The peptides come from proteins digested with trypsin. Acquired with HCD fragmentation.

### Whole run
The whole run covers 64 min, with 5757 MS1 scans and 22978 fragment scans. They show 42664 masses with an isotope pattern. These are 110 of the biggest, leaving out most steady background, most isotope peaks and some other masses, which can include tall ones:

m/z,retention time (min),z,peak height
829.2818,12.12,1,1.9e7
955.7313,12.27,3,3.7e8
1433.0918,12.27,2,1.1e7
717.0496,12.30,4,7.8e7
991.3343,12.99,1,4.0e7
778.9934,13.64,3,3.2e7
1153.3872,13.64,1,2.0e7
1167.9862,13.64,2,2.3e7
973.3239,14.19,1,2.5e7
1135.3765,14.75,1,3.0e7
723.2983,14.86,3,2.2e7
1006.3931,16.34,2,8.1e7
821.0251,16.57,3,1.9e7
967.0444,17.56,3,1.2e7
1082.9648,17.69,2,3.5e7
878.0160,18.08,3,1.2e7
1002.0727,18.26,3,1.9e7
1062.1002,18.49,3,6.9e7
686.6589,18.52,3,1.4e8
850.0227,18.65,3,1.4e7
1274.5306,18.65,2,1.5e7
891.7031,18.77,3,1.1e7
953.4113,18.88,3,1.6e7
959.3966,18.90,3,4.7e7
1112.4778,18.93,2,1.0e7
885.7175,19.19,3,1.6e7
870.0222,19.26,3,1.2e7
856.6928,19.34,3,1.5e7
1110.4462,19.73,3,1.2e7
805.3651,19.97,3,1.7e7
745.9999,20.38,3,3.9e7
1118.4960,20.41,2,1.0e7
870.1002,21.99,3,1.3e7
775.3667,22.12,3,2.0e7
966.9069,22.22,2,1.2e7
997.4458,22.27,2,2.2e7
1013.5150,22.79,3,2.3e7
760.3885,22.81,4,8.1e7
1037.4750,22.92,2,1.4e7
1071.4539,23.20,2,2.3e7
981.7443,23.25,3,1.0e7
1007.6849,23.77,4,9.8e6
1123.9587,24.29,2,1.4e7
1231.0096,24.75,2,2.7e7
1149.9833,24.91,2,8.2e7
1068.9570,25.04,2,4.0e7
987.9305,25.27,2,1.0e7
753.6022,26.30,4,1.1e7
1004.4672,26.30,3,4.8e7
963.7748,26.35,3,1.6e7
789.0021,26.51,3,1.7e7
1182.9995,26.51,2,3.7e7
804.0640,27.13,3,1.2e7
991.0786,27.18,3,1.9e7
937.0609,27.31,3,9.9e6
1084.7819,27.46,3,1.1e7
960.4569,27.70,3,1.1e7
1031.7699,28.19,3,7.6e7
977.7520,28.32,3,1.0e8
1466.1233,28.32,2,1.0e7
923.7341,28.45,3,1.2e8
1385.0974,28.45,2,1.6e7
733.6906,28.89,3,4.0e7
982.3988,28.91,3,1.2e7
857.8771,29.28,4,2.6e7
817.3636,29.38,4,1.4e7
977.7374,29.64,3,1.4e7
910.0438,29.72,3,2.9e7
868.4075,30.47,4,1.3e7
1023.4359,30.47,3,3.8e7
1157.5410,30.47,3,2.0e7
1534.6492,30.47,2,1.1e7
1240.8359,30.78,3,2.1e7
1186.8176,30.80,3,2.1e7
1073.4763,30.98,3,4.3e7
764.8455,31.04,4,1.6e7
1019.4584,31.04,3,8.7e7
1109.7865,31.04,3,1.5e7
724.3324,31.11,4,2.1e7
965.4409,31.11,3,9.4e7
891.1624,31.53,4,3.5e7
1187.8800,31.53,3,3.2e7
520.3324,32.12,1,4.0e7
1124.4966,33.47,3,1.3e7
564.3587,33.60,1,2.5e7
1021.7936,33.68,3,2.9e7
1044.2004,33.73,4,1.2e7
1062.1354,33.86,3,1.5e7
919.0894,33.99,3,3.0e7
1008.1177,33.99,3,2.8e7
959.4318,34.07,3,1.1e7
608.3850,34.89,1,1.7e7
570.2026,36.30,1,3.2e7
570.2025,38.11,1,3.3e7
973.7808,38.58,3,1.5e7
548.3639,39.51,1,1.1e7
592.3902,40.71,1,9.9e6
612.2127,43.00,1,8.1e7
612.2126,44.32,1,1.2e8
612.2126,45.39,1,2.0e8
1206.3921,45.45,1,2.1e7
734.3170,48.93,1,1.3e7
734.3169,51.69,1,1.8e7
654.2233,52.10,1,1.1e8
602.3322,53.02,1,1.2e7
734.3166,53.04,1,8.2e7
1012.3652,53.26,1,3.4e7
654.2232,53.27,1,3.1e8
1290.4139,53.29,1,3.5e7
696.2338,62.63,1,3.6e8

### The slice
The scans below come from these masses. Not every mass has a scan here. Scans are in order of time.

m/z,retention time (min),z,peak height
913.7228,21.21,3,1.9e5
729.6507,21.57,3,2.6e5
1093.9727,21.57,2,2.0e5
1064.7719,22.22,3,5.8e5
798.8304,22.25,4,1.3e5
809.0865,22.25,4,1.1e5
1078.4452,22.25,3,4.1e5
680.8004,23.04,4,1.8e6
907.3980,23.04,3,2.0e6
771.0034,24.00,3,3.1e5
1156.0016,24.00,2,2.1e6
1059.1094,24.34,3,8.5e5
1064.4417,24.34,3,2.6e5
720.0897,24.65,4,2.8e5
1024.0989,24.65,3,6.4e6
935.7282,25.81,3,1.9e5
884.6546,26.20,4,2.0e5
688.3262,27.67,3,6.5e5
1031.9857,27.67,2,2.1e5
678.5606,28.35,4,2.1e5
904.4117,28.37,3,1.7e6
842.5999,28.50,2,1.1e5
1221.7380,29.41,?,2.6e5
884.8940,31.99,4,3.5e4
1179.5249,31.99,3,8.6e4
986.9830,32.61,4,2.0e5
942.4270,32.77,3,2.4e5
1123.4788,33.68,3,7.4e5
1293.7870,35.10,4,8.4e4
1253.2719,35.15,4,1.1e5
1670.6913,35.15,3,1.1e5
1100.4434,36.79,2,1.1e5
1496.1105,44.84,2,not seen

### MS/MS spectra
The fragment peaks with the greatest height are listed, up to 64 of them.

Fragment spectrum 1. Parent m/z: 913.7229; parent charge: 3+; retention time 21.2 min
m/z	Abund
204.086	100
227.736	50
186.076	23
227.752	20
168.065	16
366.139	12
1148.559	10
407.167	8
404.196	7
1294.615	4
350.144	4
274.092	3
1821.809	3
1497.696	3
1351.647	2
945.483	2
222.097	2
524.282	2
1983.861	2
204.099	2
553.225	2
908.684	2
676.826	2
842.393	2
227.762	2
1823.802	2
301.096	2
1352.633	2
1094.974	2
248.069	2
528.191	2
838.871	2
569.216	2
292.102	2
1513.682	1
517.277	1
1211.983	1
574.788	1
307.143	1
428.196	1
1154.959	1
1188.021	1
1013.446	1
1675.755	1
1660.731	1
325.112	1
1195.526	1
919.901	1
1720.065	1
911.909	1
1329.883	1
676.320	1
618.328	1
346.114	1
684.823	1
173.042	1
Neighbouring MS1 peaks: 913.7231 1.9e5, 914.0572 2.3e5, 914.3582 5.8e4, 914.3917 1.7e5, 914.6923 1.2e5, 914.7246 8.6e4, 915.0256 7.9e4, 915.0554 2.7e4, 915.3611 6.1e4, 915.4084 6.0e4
Suggested sequence: GGNVTLPC[Carbamidomethyl]K plus an N-glycan near 1794 Da; its composition is open (90%)
Fragment annotation: 204.09 (oxonium HexNAc), 186.08 (oxonium HexNAc-H2O), 168.07 (oxonium HexNAc-2H2O), 366.14 (oxonium HexHexNAc), 1148.56 (Y1), 404.20 (y3), 1294.62 (Y1+Fuc), 1497.70 (Y2+Fuc), 1351.65 (Y2), 945.48 (Y0), 524.28 (b6-H2O), 528.19 (oxonium Hex2HexNAc), 1513.68 (Y3), 517.28 (y4), 574.79 (Y1^2+), 307.14 (y2), 1675.76 (Y4), 676.32 (Y2^2+), 618.33 (y5)

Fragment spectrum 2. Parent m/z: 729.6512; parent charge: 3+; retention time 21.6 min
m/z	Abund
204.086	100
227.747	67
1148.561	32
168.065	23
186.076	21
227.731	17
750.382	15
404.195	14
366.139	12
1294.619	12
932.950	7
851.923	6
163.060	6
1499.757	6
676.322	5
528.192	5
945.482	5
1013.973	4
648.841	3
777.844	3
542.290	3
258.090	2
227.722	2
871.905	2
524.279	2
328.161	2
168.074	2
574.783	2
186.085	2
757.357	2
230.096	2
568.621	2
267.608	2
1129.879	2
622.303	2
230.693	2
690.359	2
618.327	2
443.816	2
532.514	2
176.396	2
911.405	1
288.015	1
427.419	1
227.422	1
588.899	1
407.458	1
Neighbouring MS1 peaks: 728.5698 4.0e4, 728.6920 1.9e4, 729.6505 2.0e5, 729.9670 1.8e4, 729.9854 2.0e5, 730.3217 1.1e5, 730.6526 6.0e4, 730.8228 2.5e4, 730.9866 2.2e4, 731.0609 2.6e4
Suggested sequence: GGN[Glycan:HexNAc3Hex3Fuc1]VTLPC[Carbamidomethyl]K (90%)
Fragment annotation: 204.09 (oxonium HexNAc), 1148.56 (Y1), 168.07 (oxonium HexNAc-2H2O), 186.08 (oxonium HexNAc-H2O), 404.20 (y3), 366.14 (oxonium HexHexNAc), 1294.62 (Y1+Fuc), 676.32 (Y2^2+), 528.19 (oxonium Hex2HexNAc), 945.48 (Y0), 542.29 (b6), 258.09 (PC[Carbamidomethyl] internal), 524.28 (b6-H2O), 328.16 (b4), 574.78 (Y1^2+), 757.36 (Y3^2+), 230.10 (PC[Carbamidomethyl]-CO internal), 618.33 (y5)

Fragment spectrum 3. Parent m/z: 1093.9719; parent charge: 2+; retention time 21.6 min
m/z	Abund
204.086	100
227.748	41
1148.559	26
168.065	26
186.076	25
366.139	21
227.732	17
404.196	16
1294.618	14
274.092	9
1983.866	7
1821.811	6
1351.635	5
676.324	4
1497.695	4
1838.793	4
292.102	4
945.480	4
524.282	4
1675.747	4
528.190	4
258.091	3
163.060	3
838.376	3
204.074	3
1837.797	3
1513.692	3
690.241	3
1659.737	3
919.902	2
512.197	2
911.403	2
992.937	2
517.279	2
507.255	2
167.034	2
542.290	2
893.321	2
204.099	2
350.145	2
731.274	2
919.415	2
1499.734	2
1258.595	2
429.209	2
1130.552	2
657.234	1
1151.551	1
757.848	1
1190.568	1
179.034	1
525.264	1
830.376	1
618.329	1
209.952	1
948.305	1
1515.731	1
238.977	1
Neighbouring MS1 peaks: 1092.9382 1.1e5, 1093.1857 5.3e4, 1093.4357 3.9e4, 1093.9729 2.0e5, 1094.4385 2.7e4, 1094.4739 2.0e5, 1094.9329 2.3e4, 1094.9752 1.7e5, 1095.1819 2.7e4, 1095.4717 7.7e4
Suggested sequence: GGNVTLPC[Carbamidomethyl]K, glycosylated (about 1241 Da of glycan, composition uncertain) (90%)
Fragment annotation: 204.09 (oxonium HexNAc), 1148.56 (Y1), 168.07 (oxonium HexNAc-2H2O), 186.08 (oxonium HexNAc-H2O), 366.14 (oxonium HexHexNAc), 404.20 (y3), 1294.62 (Y1+Fuc), 1351.64 (Y2), 676.32 (Y2^2+), 1497.70 (Y2+Fuc), 1838.79 (Y5 isotope), 945.48 (Y0), 524.28 (b6-H2O), 1675.75 (Y4), 528.19 (oxonium Hex2HexNAc), 258.09 (PC[Carbamidomethyl] internal), 838.38 (Y4^2+), 1837.80 (Y5), 1513.69 (Y3), 512.20 (oxonium HexHexNAcFuc), 517.28 (y4), 542.29 (b6), 429.21 (b5), 525.26 (b6-NH3), 618.33 (y5)

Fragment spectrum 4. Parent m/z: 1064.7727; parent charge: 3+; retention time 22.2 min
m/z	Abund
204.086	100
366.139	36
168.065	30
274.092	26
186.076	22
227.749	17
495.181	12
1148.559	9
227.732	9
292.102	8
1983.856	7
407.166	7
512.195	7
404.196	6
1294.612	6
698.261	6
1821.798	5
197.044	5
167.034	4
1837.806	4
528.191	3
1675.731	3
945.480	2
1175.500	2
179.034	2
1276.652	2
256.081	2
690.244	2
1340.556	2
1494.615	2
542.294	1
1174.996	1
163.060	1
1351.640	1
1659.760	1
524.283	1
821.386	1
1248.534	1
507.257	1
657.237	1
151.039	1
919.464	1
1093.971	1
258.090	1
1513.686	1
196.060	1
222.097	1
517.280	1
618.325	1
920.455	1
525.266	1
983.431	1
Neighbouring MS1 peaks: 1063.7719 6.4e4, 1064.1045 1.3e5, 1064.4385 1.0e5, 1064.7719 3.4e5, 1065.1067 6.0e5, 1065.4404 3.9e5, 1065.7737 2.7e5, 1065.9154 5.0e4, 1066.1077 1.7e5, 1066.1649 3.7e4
Suggested sequence: GGNVTLPC[Carbamidomethyl]K plus an N-glycan near 2247 Da; its composition is open (90%)
Fragment annotation: 204.09 (oxonium HexNAc), 366.14 (oxonium HexHexNAc), 168.07 (oxonium HexNAc-2H2O), 274.09 (oxonium NeuAc-H2O), 186.08 (oxonium HexNAc-H2O), 1148.56 (Y1), 292.10 (oxonium NeuAc), 512.20 (oxonium HexHexNAcFuc), 404.20 (y3), 1294.61 (Y1+Fuc), 1837.81 (Y5), 528.19 (oxonium Hex2HexNAc), 1675.73 (Y4), 945.48 (Y0), 542.29 (b6), 1351.64 (Y2), 524.28 (b6-H2O), 657.24 (oxonium HexHexNAcNeuAc), 258.09 (PC[Carbamidomethyl] internal), 1513.69 (Y3), 517.28 (y4), 618.33 (y5), 525.27 (b6-NH3)

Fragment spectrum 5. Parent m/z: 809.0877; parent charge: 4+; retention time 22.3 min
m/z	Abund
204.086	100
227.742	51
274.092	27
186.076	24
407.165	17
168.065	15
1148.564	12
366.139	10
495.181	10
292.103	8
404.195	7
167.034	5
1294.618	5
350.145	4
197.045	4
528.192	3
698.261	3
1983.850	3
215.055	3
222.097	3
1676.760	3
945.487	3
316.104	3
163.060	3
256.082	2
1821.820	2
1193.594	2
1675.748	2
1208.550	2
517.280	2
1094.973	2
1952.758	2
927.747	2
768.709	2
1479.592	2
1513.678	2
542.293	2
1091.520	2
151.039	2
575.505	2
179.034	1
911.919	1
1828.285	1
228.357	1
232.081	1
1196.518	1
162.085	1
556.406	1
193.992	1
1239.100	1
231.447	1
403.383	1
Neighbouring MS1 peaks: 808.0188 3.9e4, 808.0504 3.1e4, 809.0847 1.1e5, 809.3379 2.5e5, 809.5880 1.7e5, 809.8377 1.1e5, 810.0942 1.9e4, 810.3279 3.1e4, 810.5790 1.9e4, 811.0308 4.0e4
Suggested sequence: GGNVTLPC[Carbamidomethyl]K with an N-glycan of about 2288 Da, composition not settled (90%)
Fragment annotation: 204.09 (oxonium HexNAc), 274.09 (oxonium NeuAc-H2O), 186.08 (oxonium HexNAc-H2O), 168.07 (oxonium HexNAc-2H2O), 1148.56 (Y1), 366.14 (oxonium HexHexNAc), 292.10 (oxonium NeuAc), 404.20 (y3), 1294.62 (Y1+Fuc), 528.19 (oxonium Hex2HexNAc), 1676.76 (Y4 isotope), 945.49 (Y0), 1675.75 (Y4), 517.28 (y4), 1513.68 (Y3), 542.29 (b6)

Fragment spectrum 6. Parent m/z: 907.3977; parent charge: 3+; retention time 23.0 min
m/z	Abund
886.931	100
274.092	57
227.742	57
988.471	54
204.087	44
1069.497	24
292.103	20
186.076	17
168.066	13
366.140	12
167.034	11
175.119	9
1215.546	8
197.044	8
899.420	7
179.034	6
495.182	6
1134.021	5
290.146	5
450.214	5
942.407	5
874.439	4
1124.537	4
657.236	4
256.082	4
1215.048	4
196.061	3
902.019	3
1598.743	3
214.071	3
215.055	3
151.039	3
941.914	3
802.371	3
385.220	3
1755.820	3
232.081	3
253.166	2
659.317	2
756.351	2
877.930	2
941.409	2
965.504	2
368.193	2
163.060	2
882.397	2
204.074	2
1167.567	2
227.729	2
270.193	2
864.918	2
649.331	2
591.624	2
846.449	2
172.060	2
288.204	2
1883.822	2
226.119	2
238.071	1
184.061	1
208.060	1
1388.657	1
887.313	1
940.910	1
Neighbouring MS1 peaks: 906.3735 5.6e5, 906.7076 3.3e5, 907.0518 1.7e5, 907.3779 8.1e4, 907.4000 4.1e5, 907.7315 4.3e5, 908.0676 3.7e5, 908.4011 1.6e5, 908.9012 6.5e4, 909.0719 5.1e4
Suggested sequence: IRDYTPQPPASQEDR with O-linked sugar of composition HexNAc1Hex1NeuAc2 (+947.323 Da); the site is not settled (90%)
Fragment annotation: 886.93 (Y0^2+), 274.09 (oxonium NeuAc-H2O), 988.47 (Y1^2+), 204.09 (oxonium HexNAc), 292.10 (oxonium NeuAc), 186.08 (oxonium HexNAc-H2O), 168.07 (oxonium HexNAc-2H2O), 366.14 (oxonium HexHexNAc), 175.12 (y1), 899.42 (y8), 290.15 (y2), 450.21 (y8^2+), 874.44 (b7), 1124.54 (y10), 657.24 (oxonium HexHexNAcNeuAc), 1598.74 (b14), 802.37 (y7), 385.22 (b3), 253.17 (b2-NH3), 659.32 (Y1^3+), 368.19 (b3-NH3), 882.40 (y8-NH3), 270.19 (b2), 649.33 (b5), 591.62 (Y0^3+), 846.45 (a7), 226.12 (PQ internal), 1388.66 (y12)

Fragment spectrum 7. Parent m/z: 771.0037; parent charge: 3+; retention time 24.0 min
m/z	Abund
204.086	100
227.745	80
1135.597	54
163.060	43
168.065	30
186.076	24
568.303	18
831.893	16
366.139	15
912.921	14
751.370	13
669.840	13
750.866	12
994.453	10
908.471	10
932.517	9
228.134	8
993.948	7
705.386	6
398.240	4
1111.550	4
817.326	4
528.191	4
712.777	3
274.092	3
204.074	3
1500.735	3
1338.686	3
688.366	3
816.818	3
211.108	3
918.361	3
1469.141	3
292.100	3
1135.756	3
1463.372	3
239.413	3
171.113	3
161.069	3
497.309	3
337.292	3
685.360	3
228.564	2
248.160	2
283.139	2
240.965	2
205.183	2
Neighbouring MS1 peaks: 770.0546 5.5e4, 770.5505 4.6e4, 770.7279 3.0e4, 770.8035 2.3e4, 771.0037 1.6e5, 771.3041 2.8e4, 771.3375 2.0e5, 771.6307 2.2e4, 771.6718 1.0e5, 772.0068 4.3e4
Suggested sequence: VQPFNVTK with an N-glycan of about 1378 Da, composition not settled (90%)
Fragment annotation: 204.09 (oxonium HexNAc), 1135.60 (Y1), 168.07 (oxonium HexNAc-2H2O), 186.08 (oxonium HexNAc-H2O), 568.30 (Y1^2+), 831.89 (Y4^2+), 366.14 (oxonium HexHexNAc), 912.92 (Y5^2+), 751.37 (Y3^2+ isotope), 669.84 (Y2^2+), 750.87 (Y3^2+), 932.52 (Y0), 228.13 (b2), 705.39 (y6), 528.19 (oxonium Hex2HexNAc), 1500.74 (Y3), 1338.69 (Y2), 688.37 (y6-NH3), 211.11 (b2-NH3), 685.36 (b6), 248.16 (y2)

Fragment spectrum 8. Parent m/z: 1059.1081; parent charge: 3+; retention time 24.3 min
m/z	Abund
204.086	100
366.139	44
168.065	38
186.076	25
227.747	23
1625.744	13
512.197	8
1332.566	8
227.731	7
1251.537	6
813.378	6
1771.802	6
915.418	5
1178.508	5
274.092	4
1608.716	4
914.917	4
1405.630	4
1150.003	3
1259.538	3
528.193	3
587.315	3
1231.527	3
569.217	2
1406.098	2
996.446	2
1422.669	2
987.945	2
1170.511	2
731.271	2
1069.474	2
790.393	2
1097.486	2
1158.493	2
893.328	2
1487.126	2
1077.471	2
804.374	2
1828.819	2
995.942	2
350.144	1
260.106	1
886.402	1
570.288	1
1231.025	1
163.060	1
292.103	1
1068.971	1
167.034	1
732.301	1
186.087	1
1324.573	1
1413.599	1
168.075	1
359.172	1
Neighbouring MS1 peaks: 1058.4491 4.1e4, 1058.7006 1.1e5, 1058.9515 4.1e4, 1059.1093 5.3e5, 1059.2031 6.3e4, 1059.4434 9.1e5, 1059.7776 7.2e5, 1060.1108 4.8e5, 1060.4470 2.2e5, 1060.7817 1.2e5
Suggested sequence: QMVENFSPNQTK carrying about 1753 Da of N-glycan of unsettled composition (90%)
Fragment annotation: 204.09 (oxonium HexNAc), 366.14 (oxonium HexHexNAc), 168.07 (oxonium HexNAc-2H2O), 186.08 (oxonium HexNAc-H2O), 1625.74 (Y1), 512.20 (oxonium HexHexNAcFuc), 813.38 (Y1^2+), 1771.80 (Y1+Fuc), 915.42 (b8-H2O), 914.92 (Y2^2+), 1259.54 (b11-NH3), 528.19 (oxonium Hex2HexNAc), 587.32 (y5), 996.45 (Y3^2+ isotope), 1422.67 (Y0), 987.95 (Y2+Fuc^2+), 1158.49 (b10-NH3), 804.37 (y7-NH3), 1828.82 (Y2), 995.94 (Y3^2+), 260.11 (b2), 886.40 (Y1+Fuc^2+), 570.29 (y5-NH3), 732.30 (b6-NH3), 359.17 (b3)

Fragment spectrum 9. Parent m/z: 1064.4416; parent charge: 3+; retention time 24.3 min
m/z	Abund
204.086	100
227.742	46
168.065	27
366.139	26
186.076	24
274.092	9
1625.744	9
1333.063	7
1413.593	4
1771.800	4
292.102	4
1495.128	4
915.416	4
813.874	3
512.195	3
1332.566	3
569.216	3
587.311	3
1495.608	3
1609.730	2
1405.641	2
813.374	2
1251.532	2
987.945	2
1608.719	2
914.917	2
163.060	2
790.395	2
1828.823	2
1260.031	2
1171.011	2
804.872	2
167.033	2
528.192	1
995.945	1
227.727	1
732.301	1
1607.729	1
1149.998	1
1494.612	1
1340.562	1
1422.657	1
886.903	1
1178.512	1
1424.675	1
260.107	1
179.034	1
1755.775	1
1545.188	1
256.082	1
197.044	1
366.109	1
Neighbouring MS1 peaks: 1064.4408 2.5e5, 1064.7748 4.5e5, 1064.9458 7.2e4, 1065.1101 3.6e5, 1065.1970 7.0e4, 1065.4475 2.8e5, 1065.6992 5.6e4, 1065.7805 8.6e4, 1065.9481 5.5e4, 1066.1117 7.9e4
Suggested sequence: no peptide assigned

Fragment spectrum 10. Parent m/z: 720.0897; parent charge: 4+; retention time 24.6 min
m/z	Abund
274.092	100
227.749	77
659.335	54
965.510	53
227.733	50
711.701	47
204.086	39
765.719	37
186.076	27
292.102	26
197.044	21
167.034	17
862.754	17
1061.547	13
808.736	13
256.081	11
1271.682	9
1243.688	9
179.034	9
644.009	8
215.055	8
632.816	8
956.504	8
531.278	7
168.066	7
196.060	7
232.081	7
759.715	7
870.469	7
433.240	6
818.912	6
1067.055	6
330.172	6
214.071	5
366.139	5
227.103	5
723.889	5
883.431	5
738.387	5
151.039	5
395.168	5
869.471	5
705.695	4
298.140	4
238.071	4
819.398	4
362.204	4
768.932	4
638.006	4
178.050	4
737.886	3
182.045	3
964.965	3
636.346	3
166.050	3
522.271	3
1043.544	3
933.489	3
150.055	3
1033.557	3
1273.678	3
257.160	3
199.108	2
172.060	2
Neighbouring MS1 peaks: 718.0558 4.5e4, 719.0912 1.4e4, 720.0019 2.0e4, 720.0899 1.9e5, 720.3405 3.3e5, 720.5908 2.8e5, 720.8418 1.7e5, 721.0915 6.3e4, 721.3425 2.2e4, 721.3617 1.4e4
Suggested sequence: no confident match

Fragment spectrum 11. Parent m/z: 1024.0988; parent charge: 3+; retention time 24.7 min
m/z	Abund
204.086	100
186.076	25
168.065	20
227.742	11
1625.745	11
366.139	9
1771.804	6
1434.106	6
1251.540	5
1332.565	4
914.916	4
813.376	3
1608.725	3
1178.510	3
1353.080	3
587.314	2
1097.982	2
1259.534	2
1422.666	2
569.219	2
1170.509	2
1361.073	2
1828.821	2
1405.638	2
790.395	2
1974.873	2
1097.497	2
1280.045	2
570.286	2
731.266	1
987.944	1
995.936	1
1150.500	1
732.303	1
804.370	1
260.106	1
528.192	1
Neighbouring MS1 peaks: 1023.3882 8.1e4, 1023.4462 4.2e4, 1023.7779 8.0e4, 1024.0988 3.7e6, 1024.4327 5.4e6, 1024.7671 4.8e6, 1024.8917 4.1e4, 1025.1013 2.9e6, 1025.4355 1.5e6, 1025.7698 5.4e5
Suggested sequence: unknown

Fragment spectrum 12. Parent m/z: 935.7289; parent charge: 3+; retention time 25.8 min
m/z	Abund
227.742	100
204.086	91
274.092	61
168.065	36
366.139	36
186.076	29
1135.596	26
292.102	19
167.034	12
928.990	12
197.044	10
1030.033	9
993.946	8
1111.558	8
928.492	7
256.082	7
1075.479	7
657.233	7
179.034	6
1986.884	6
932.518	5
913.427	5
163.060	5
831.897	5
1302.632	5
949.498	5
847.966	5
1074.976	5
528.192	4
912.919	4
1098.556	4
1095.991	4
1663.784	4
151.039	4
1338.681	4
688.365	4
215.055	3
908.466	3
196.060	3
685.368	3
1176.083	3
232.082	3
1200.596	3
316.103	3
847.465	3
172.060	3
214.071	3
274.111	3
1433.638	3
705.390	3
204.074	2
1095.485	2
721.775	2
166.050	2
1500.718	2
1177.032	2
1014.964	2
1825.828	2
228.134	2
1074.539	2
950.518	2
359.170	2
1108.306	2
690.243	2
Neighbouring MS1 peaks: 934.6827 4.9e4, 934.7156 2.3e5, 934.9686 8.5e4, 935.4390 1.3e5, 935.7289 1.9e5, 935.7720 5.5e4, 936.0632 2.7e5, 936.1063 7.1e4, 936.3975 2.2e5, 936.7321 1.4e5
Suggested sequence: VQPFN[Glycan:HexNAc3Hex6NeuAc1]VTK (90%)
Fragment annotation: 204.09 (oxonium HexNAc), 274.09 (oxonium NeuAc-H2O), 168.07 (oxonium HexNAc-2H2O), 366.14 (oxonium HexHexNAc), 186.08 (oxonium HexNAc-H2O), 1135.60 (Y1), 292.10 (oxonium NeuAc), 657.23 (oxonium HexHexNAcNeuAc), 932.52 (Y0), 913.43 (Y5^2+ isotope), 831.90 (Y4^2+), 528.19 (oxonium Hex2HexNAc), 912.92 (Y5^2+), 1338.68 (Y2), 688.37 (y6-NH3), 685.37 (b6), 705.39 (y6), 1500.72 (Y3), 228.13 (b2), 359.17 (PFN internal)

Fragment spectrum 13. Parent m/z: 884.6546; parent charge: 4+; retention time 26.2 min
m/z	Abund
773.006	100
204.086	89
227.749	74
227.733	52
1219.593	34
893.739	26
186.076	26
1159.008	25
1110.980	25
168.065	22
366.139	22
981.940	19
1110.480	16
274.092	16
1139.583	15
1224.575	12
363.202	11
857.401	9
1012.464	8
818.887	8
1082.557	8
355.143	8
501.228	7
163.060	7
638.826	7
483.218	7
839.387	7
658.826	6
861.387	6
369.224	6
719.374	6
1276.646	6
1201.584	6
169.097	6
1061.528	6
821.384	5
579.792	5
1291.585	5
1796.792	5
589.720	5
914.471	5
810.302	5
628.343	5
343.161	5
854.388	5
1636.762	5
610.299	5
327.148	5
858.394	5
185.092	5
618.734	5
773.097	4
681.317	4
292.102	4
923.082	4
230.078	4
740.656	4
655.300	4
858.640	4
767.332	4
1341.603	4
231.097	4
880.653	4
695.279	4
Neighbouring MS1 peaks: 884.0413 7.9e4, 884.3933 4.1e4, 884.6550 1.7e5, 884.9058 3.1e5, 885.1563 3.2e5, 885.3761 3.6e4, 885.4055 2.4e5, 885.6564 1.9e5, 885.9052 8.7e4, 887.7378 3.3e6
Suggested sequence: GTPSGTPATSPPPAPPC[Carbamidomethyl]PQDDC[Carbamidomethyl]AHGPASQASATPPR (90%)
Fragment annotation: 773.01 (y22^3+), 1219.59 (b14), 893.74 (y26^3+), 1159.01 (y22^2+), 1110.98 (y21^2+ isotope), 981.94 (y19^2+), 1110.48 (y21^2+), 1139.58 (y12), 363.20 (PPPA internal), 857.40 (b10), 1012.46 (y30^3+), 1082.56 (y11), 355.14 (PPC[Carbamidomethyl] internal), 501.23 (b6), 638.83 (y13^2+), 483.22 (b6-H2O), 839.39 (b10-H2O), 861.39 (y25^3+), 369.22 (y3), 1276.65 (y13), 1201.58 (b14-H2O), 169.10 (PA internal), 1291.59 (y25^2+), 914.47 (y9), 628.34 (y6), 343.16 (b4), 185.09 (PS internal), 740.66 (y21^3+), 695.28 (PPC[Carbamidomethyl]PQD internal)

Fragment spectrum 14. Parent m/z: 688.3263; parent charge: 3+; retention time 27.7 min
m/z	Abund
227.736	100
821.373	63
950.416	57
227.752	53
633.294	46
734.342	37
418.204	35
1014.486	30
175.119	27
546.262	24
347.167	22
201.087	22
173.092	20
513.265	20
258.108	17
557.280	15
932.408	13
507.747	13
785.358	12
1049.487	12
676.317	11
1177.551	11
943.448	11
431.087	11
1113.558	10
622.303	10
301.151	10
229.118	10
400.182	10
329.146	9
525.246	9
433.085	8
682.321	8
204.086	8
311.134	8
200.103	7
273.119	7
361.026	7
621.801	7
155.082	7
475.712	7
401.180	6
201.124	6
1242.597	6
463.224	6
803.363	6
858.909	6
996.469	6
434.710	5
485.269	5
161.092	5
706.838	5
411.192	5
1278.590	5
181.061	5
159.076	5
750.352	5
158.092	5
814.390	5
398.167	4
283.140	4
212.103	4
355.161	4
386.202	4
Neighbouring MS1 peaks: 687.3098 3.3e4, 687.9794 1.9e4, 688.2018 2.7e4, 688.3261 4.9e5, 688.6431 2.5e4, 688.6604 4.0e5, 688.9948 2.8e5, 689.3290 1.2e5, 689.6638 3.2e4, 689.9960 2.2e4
Suggested sequence: AEGAALSNATGAVESTSQAGDR (99%)
Fragment annotation: 821.37 (y8), 950.42 (y9), 633.29 (y6), 734.34 (y7), 418.20 (y4), 1014.49 (b12), 175.12 (y1), 546.26 (y5), 347.17 (y3), 201.09 (b2), 173.09 (a2), 513.27 (b6), 258.11 (b3), 932.41 (y9-H2O), 1049.49 (y10), 1177.55 (y12), 943.45 (b11), 1113.56 (b13), 301.15 (a4), 229.12 (VE internal), 400.18 (b5), 329.15 (b4), 525.25 (y10^2+), 682.32 (precursor-H2O^3+), 311.13 (b4-H2O), 200.10 (QA internal), 273.12 (y2-NH3), 475.71 (y9^2+), 401.18 (y4-NH3), 201.12 (LS internal), 1242.60 (b14), 803.36 (y8-H2O), 858.91 (y18-H2O^2+), 996.47 (y21^2+), 485.27 (a6), 411.19 (y8^2+), 1278.59 (y13), 159.08 (TG internal), 158.09 (y1-NH3), 386.20 (ALSN internal)

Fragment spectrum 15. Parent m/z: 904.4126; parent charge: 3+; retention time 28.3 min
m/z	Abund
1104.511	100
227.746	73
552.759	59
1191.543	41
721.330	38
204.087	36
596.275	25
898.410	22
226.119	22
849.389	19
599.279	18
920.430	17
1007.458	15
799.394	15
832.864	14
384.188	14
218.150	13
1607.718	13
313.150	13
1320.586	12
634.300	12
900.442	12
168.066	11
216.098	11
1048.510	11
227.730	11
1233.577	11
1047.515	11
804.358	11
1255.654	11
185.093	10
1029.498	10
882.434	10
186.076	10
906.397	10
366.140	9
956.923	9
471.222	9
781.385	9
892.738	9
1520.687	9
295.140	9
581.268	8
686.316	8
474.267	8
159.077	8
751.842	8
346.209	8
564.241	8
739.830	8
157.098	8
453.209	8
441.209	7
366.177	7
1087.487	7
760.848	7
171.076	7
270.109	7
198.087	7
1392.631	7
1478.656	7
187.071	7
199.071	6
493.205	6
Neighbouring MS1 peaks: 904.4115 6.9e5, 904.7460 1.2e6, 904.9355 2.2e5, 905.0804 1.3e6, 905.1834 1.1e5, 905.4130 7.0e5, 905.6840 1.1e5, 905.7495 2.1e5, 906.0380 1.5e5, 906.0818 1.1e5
Suggested sequence: QSPQSASLTFGEGTESPSAQSC[Carbamidomethyl]QQAK (98%)
Fragment annotation: 552.76 (y10^2+), 1191.54 (y11), 721.33 (y6), 596.28 (y11^2+), 898.41 (precursor-H2O^3+), 226.12 (PQ internal), 849.39 (y7), 599.28 (b6), 920.43 (y8), 1007.46 (y9), 799.39 (b8), 832.86 (y16^2+), 384.19 (PQSA internal), 218.15 (y2), 1607.72 (b16), 313.15 (b3), 1320.59 (y12), 634.30 (y5), 900.44 (b9), 216.10 (b2), 1048.51 (b10 isotope), 1233.58 (b12), 1047.52 (b10), 804.36 (y15^2+), 185.09 (SP internal), 1029.50 (b10-H2O), 882.43 (b9-H2O), 906.40 (y17^2+), 956.92 (y18^2+), 471.22 (PQSAS internal), 781.39 (b8-H2O), 1520.69 (b15), 295.14 (b3-H2O), 581.27 (b6-H2O), 686.32 (b7), 474.27 (y4), 159.08 (SA internal), 346.21 (y3), 739.83 (y14^2+), 157.10 (SP-CO internal), 441.21 (b4), 198.09 (b2-H2O), 1478.66 (y14), 187.07 (GE internal), 199.07 (b2-NH3)

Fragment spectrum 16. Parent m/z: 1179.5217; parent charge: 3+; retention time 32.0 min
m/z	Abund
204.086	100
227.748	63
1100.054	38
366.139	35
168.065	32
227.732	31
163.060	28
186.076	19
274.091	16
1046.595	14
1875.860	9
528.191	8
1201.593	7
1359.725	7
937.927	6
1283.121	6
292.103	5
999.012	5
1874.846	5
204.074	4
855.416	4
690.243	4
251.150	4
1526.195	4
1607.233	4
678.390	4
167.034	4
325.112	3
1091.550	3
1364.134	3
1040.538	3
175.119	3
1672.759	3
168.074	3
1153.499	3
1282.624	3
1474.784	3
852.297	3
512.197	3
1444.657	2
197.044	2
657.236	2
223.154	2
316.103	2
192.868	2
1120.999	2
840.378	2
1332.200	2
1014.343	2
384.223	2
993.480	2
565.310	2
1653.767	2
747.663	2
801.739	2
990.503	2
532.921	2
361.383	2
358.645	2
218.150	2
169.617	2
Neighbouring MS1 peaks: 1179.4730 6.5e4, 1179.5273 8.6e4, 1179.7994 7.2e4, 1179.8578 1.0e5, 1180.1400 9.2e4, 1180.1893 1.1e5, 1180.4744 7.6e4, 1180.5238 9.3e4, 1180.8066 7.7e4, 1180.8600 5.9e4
Suggested sequence: HLNASNPSEPATVIFTAAR, glycosylated (about 1541 Da of glycan, composition uncertain) (90%)
Fragment annotation: 204.09 (oxonium HexNAc), 1100.05 (Y1^2+), 366.14 (oxonium HexHexNAc), 168.07 (oxonium HexNAc-2H2O), 186.08 (oxonium HexNAc-H2O), 1046.60 (y10), 528.19 (oxonium Hex2HexNAc), 1201.59 (Y2^2+), 1359.73 (y13), 1283.12 (Y3^2+ isotope), 855.42 (Y3^3+), 251.15 (b2), 678.39 (y6), 175.12 (y1), 1282.62 (Y3^2+), 223.15 (a2), 565.31 (y5)

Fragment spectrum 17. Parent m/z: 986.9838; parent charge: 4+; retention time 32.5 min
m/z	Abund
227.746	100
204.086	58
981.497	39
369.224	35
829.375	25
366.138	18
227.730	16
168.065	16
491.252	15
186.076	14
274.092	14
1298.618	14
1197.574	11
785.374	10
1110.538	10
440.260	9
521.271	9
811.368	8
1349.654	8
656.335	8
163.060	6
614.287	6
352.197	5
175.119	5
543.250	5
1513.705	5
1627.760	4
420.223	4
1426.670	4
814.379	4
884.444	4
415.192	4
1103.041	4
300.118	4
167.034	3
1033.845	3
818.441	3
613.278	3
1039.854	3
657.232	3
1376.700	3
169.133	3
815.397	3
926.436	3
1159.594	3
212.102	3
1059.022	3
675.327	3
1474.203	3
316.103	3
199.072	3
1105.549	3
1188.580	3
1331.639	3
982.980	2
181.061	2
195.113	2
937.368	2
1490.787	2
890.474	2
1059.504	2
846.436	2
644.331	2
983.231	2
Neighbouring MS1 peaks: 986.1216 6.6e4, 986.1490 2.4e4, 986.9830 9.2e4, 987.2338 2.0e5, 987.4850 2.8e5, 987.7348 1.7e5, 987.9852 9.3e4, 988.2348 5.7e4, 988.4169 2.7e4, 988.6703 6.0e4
Suggested sequence: GGTQAQASQPPPQTPTVASETVALNSQTSEPVESEAPPR (99%)
Fragment annotation: 981.50 (y9), 369.22 (y3), 829.38 (b9), 491.25 (y9^2+), 1298.62 (y12), 1197.57 (y11), 785.37 (y7), 1110.54 (y10), 440.26 (y4), 521.27 (PPPQT internal), 811.37 (b9-H2O), 656.34 (y6), 614.29 (b7), 352.20 (y3-NH3), 175.12 (y1), 543.25 (b6), 1513.71 (y14), 1627.76 (y15), 420.22 (QPPP internal), 1426.67 (y13), 814.38 (y15^2+), 884.44 (y8), 415.19 (b5), 613.28 (PVESEA internal), 926.44 (b10), 1331.64 (b14-H2O), 195.11 (PP internal)

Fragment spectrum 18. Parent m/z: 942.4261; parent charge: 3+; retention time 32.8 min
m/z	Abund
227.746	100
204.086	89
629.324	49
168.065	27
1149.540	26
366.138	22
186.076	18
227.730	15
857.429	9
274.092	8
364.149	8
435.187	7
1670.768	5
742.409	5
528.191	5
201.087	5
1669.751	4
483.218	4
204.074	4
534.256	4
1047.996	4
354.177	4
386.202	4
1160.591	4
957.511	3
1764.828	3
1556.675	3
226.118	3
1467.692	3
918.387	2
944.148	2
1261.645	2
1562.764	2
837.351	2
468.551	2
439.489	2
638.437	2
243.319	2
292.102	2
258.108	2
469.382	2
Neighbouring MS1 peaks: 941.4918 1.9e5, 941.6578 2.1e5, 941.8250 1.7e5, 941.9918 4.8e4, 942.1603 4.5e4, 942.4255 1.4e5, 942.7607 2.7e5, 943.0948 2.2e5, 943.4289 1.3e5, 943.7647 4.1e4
Suggested sequence: AEYAVANDTGFVDIPQQEK carrying about 730 Da of N-glycan of unsettled composition (90%)
Fragment annotation: 204.09 (oxonium HexNAc), 629.32 (y5), 168.07 (oxonium HexNAc-2H2O), 1149.54 (Y1^2+), 366.14 (oxonium HexHexNAc), 186.08 (oxonium HexNAc-H2O), 857.43 (y7), 364.15 (b3), 435.19 (b4), 742.41 (y6), 528.19 (oxonium Hex2HexNAc), 201.09 (b2), 483.22 (PQQE internal), 534.26 (b5), 1048.00 (Y0^2+), 354.18 (PQQ internal), 386.20 (y3-H2O), 1160.59 (y10), 226.12 (PQ internal), 918.39 (b9-NH3), 1261.65 (y11), 258.11 (QE internal)

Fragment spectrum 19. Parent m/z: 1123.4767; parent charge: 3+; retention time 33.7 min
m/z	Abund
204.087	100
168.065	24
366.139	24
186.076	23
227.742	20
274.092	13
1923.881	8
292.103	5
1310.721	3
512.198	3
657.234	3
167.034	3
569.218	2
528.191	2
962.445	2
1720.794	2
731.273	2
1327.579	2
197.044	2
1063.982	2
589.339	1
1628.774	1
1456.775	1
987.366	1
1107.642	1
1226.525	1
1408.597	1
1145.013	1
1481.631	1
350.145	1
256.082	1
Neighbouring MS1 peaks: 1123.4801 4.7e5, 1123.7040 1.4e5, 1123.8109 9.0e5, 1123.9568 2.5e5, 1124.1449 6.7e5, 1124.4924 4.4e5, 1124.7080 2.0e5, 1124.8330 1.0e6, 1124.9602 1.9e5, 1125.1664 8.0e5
Suggested sequence: unassigned

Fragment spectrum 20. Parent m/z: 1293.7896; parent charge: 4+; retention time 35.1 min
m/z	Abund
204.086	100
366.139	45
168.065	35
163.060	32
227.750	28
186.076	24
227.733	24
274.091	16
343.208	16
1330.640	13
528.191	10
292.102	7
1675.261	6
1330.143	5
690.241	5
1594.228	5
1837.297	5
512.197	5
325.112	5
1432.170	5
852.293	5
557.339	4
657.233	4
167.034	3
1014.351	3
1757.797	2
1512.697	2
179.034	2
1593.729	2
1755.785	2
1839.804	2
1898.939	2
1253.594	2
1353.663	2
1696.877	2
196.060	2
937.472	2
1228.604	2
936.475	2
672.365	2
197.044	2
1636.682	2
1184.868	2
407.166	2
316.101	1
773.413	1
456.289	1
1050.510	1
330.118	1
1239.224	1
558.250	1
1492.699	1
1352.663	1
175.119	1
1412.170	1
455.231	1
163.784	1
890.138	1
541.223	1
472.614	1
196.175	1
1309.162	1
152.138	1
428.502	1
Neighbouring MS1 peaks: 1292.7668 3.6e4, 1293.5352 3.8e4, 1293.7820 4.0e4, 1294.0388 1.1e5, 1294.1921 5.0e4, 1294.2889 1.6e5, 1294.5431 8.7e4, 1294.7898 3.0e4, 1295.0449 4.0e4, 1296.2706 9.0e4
Suggested sequence: ESGANVTGFQLVNYTDTIPAR + an N-glycan of composition HexNAc6Hex6Fuc1NeuAc2 (+2919.042 Da) (site open) (90%)
Fragment annotation: 204.09 (oxonium HexNAc), 366.14 (oxonium HexHexNAc), 168.07 (oxonium HexNAc-2H2O), 186.08 (oxonium HexNAc-H2O), 274.09 (oxonium NeuAc-H2O), 343.21 (y3), 1330.64 (Y2^2+ isotope), 528.19 (oxonium Hex2HexNAc), 292.10 (oxonium NeuAc), 1330.14 (Y2^2+), 512.20 (oxonium HexHexNAcFuc), 557.34 (y5), 657.23 (oxonium HexHexNAcNeuAc), 937.47 (y8 isotope), 1228.60 (Y1^2+), 936.48 (y8), 672.37 (y6), 773.41 (y7), 456.29 (y4), 1050.51 (y9), 558.25 (b6), 175.12 (y1), 541.22 (b6-NH3)

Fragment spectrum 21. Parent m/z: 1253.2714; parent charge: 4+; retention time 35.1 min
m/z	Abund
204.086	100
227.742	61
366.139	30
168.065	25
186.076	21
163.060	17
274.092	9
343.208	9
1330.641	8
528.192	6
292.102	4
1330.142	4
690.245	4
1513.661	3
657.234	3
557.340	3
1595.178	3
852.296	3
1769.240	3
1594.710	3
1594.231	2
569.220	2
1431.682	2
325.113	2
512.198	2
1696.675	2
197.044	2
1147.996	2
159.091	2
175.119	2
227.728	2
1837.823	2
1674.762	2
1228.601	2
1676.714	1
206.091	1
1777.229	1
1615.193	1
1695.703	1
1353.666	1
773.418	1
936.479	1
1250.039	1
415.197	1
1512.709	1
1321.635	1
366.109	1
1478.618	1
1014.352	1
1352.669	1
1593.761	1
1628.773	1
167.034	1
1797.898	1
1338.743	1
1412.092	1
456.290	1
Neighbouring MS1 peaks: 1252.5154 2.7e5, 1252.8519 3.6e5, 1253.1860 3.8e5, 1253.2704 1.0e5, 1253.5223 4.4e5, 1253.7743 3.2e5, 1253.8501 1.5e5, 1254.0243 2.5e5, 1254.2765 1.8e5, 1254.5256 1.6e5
Suggested sequence: ESGANVTGFQLVNYTDTIPAR, glycosylated (about 2757 Da of glycan, composition uncertain) (90%)
Fragment annotation: 204.09 (oxonium HexNAc), 366.14 (oxonium HexHexNAc), 168.07 (oxonium HexNAc-2H2O), 186.08 (oxonium HexNAc-H2O), 274.09 (oxonium NeuAc-H2O), 343.21 (y3), 1330.64 (Y2^2+ isotope), 528.19 (oxonium Hex2HexNAc), 292.10 (oxonium NeuAc), 1330.14 (Y2^2+), 657.23 (oxonium HexHexNAcNeuAc), 557.34 (y5), 512.20 (oxonium HexHexNAcFuc), 175.12 (y1), 1228.60 (Y1^2+), 773.42 (y7), 936.48 (y8), 456.29 (y4)

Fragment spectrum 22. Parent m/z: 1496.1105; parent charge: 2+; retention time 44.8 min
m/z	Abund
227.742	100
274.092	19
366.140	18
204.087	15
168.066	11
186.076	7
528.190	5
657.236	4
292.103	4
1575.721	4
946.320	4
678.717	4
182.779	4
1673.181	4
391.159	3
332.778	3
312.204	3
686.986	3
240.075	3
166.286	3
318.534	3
Suggested sequence: unassigned

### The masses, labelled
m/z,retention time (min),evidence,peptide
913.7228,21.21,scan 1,GGNVTLPC[Carbamidomethyl]K plus an N-glycan near 1794 Da; its composition is open
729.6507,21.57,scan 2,GGN[Glycan:HexNAc3Hex3Fuc1]VTLPC[Carbamidomethyl]K
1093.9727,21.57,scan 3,"GGNVTLPC[Carbamidomethyl]K, glycosylated (about 1241 Da of glycan, composition uncertain)"
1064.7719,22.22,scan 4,GGNVTLPC[Carbamidomethyl]K carrying about 2247 Da of N-glycan of unsettled composition
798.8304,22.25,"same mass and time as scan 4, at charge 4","GGNVTLPC[Carbamidomethyl]K, glycosylated (about 2247 Da of glycan, composition uncertain)"
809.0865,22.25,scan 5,"GGNVTLPC[Carbamidomethyl]K, glycosylated (about 2288 Da of glycan, composition uncertain)"
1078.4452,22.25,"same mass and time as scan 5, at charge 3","GGNVTLPC[Carbamidomethyl]K with an N-glycan of about 2288 Da, composition not settled"
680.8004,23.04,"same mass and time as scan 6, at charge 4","IRDYTPQPPASQEDR plus O-linked sugar of composition HexNAc1Hex1NeuAc2 (+947.323 Da), site not determined"
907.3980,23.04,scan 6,"IRDYTPQPPASQEDR, carrying O-linked sugar of composition HexNAc1Hex1NeuAc2 (+947.323 Da) at an undetermined site"
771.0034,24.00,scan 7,"VQPFNVTK with an N-glycan of about 1378 Da, composition not settled"
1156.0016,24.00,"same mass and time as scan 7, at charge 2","VQPFNVTK, glycosylated (about 1378 Da of glycan, composition uncertain)"
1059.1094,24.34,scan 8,"QMVENFSPNQTK with an N-glycan of about 1753 Da, composition not settled"
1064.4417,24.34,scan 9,unassigned
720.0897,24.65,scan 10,unassigned
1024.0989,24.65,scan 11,unassigned
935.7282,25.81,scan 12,VQPFN[Glycan:HexNAc3Hex6NeuAc1]VTK
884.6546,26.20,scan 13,GTPSGTPATSPPPAPPC[Carbamidomethyl]PQDDC[Carbamidomethyl]AHGPASQASATPPR
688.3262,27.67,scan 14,AEGAALSNATGAVESTSQAGDR
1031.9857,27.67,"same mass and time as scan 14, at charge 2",AEGAALSNATGAVESTSQAGDR
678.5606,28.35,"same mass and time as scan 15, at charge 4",QSPQSASLTFGEGTESPSAQSC[Carbamidomethyl]QQAK
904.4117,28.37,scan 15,QSPQSASLTFGEGTESPSAQSC[Carbamidomethyl]QQAK
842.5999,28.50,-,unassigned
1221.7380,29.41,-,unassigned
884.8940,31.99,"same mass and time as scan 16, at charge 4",HLNASNPSEPATVIFTAAR carrying about 1541 Da of N-glycan of unsettled composition
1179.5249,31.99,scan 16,HLNASNPSEPATVIFTAAR carrying about 1541 Da of N-glycan of unsettled composition
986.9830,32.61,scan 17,GGTQAQASQPPPQTPTVASETVALNSQTSEPVESEAPPR
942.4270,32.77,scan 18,AEYAVANDTGFVDIPQQEK plus an N-glycan near 730 Da; its composition is open
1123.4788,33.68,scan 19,unassigned
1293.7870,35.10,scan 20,"ESGANVTGFQLVNYTDTIPAR and an N-glycan of composition HexNAc6Hex6Fuc1NeuAc2 (+2919.042 Da), position not fixed by the fragments"
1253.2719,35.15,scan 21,"ESGANVTGFQLVNYTDTIPAR with an N-glycan of about 2757 Da, composition not settled"
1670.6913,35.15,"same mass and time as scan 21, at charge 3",ESGANVTGFQLVNYTDTIPAR plus an N-glycan near 2757 Da; its composition is open
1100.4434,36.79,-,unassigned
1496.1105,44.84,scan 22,unassigned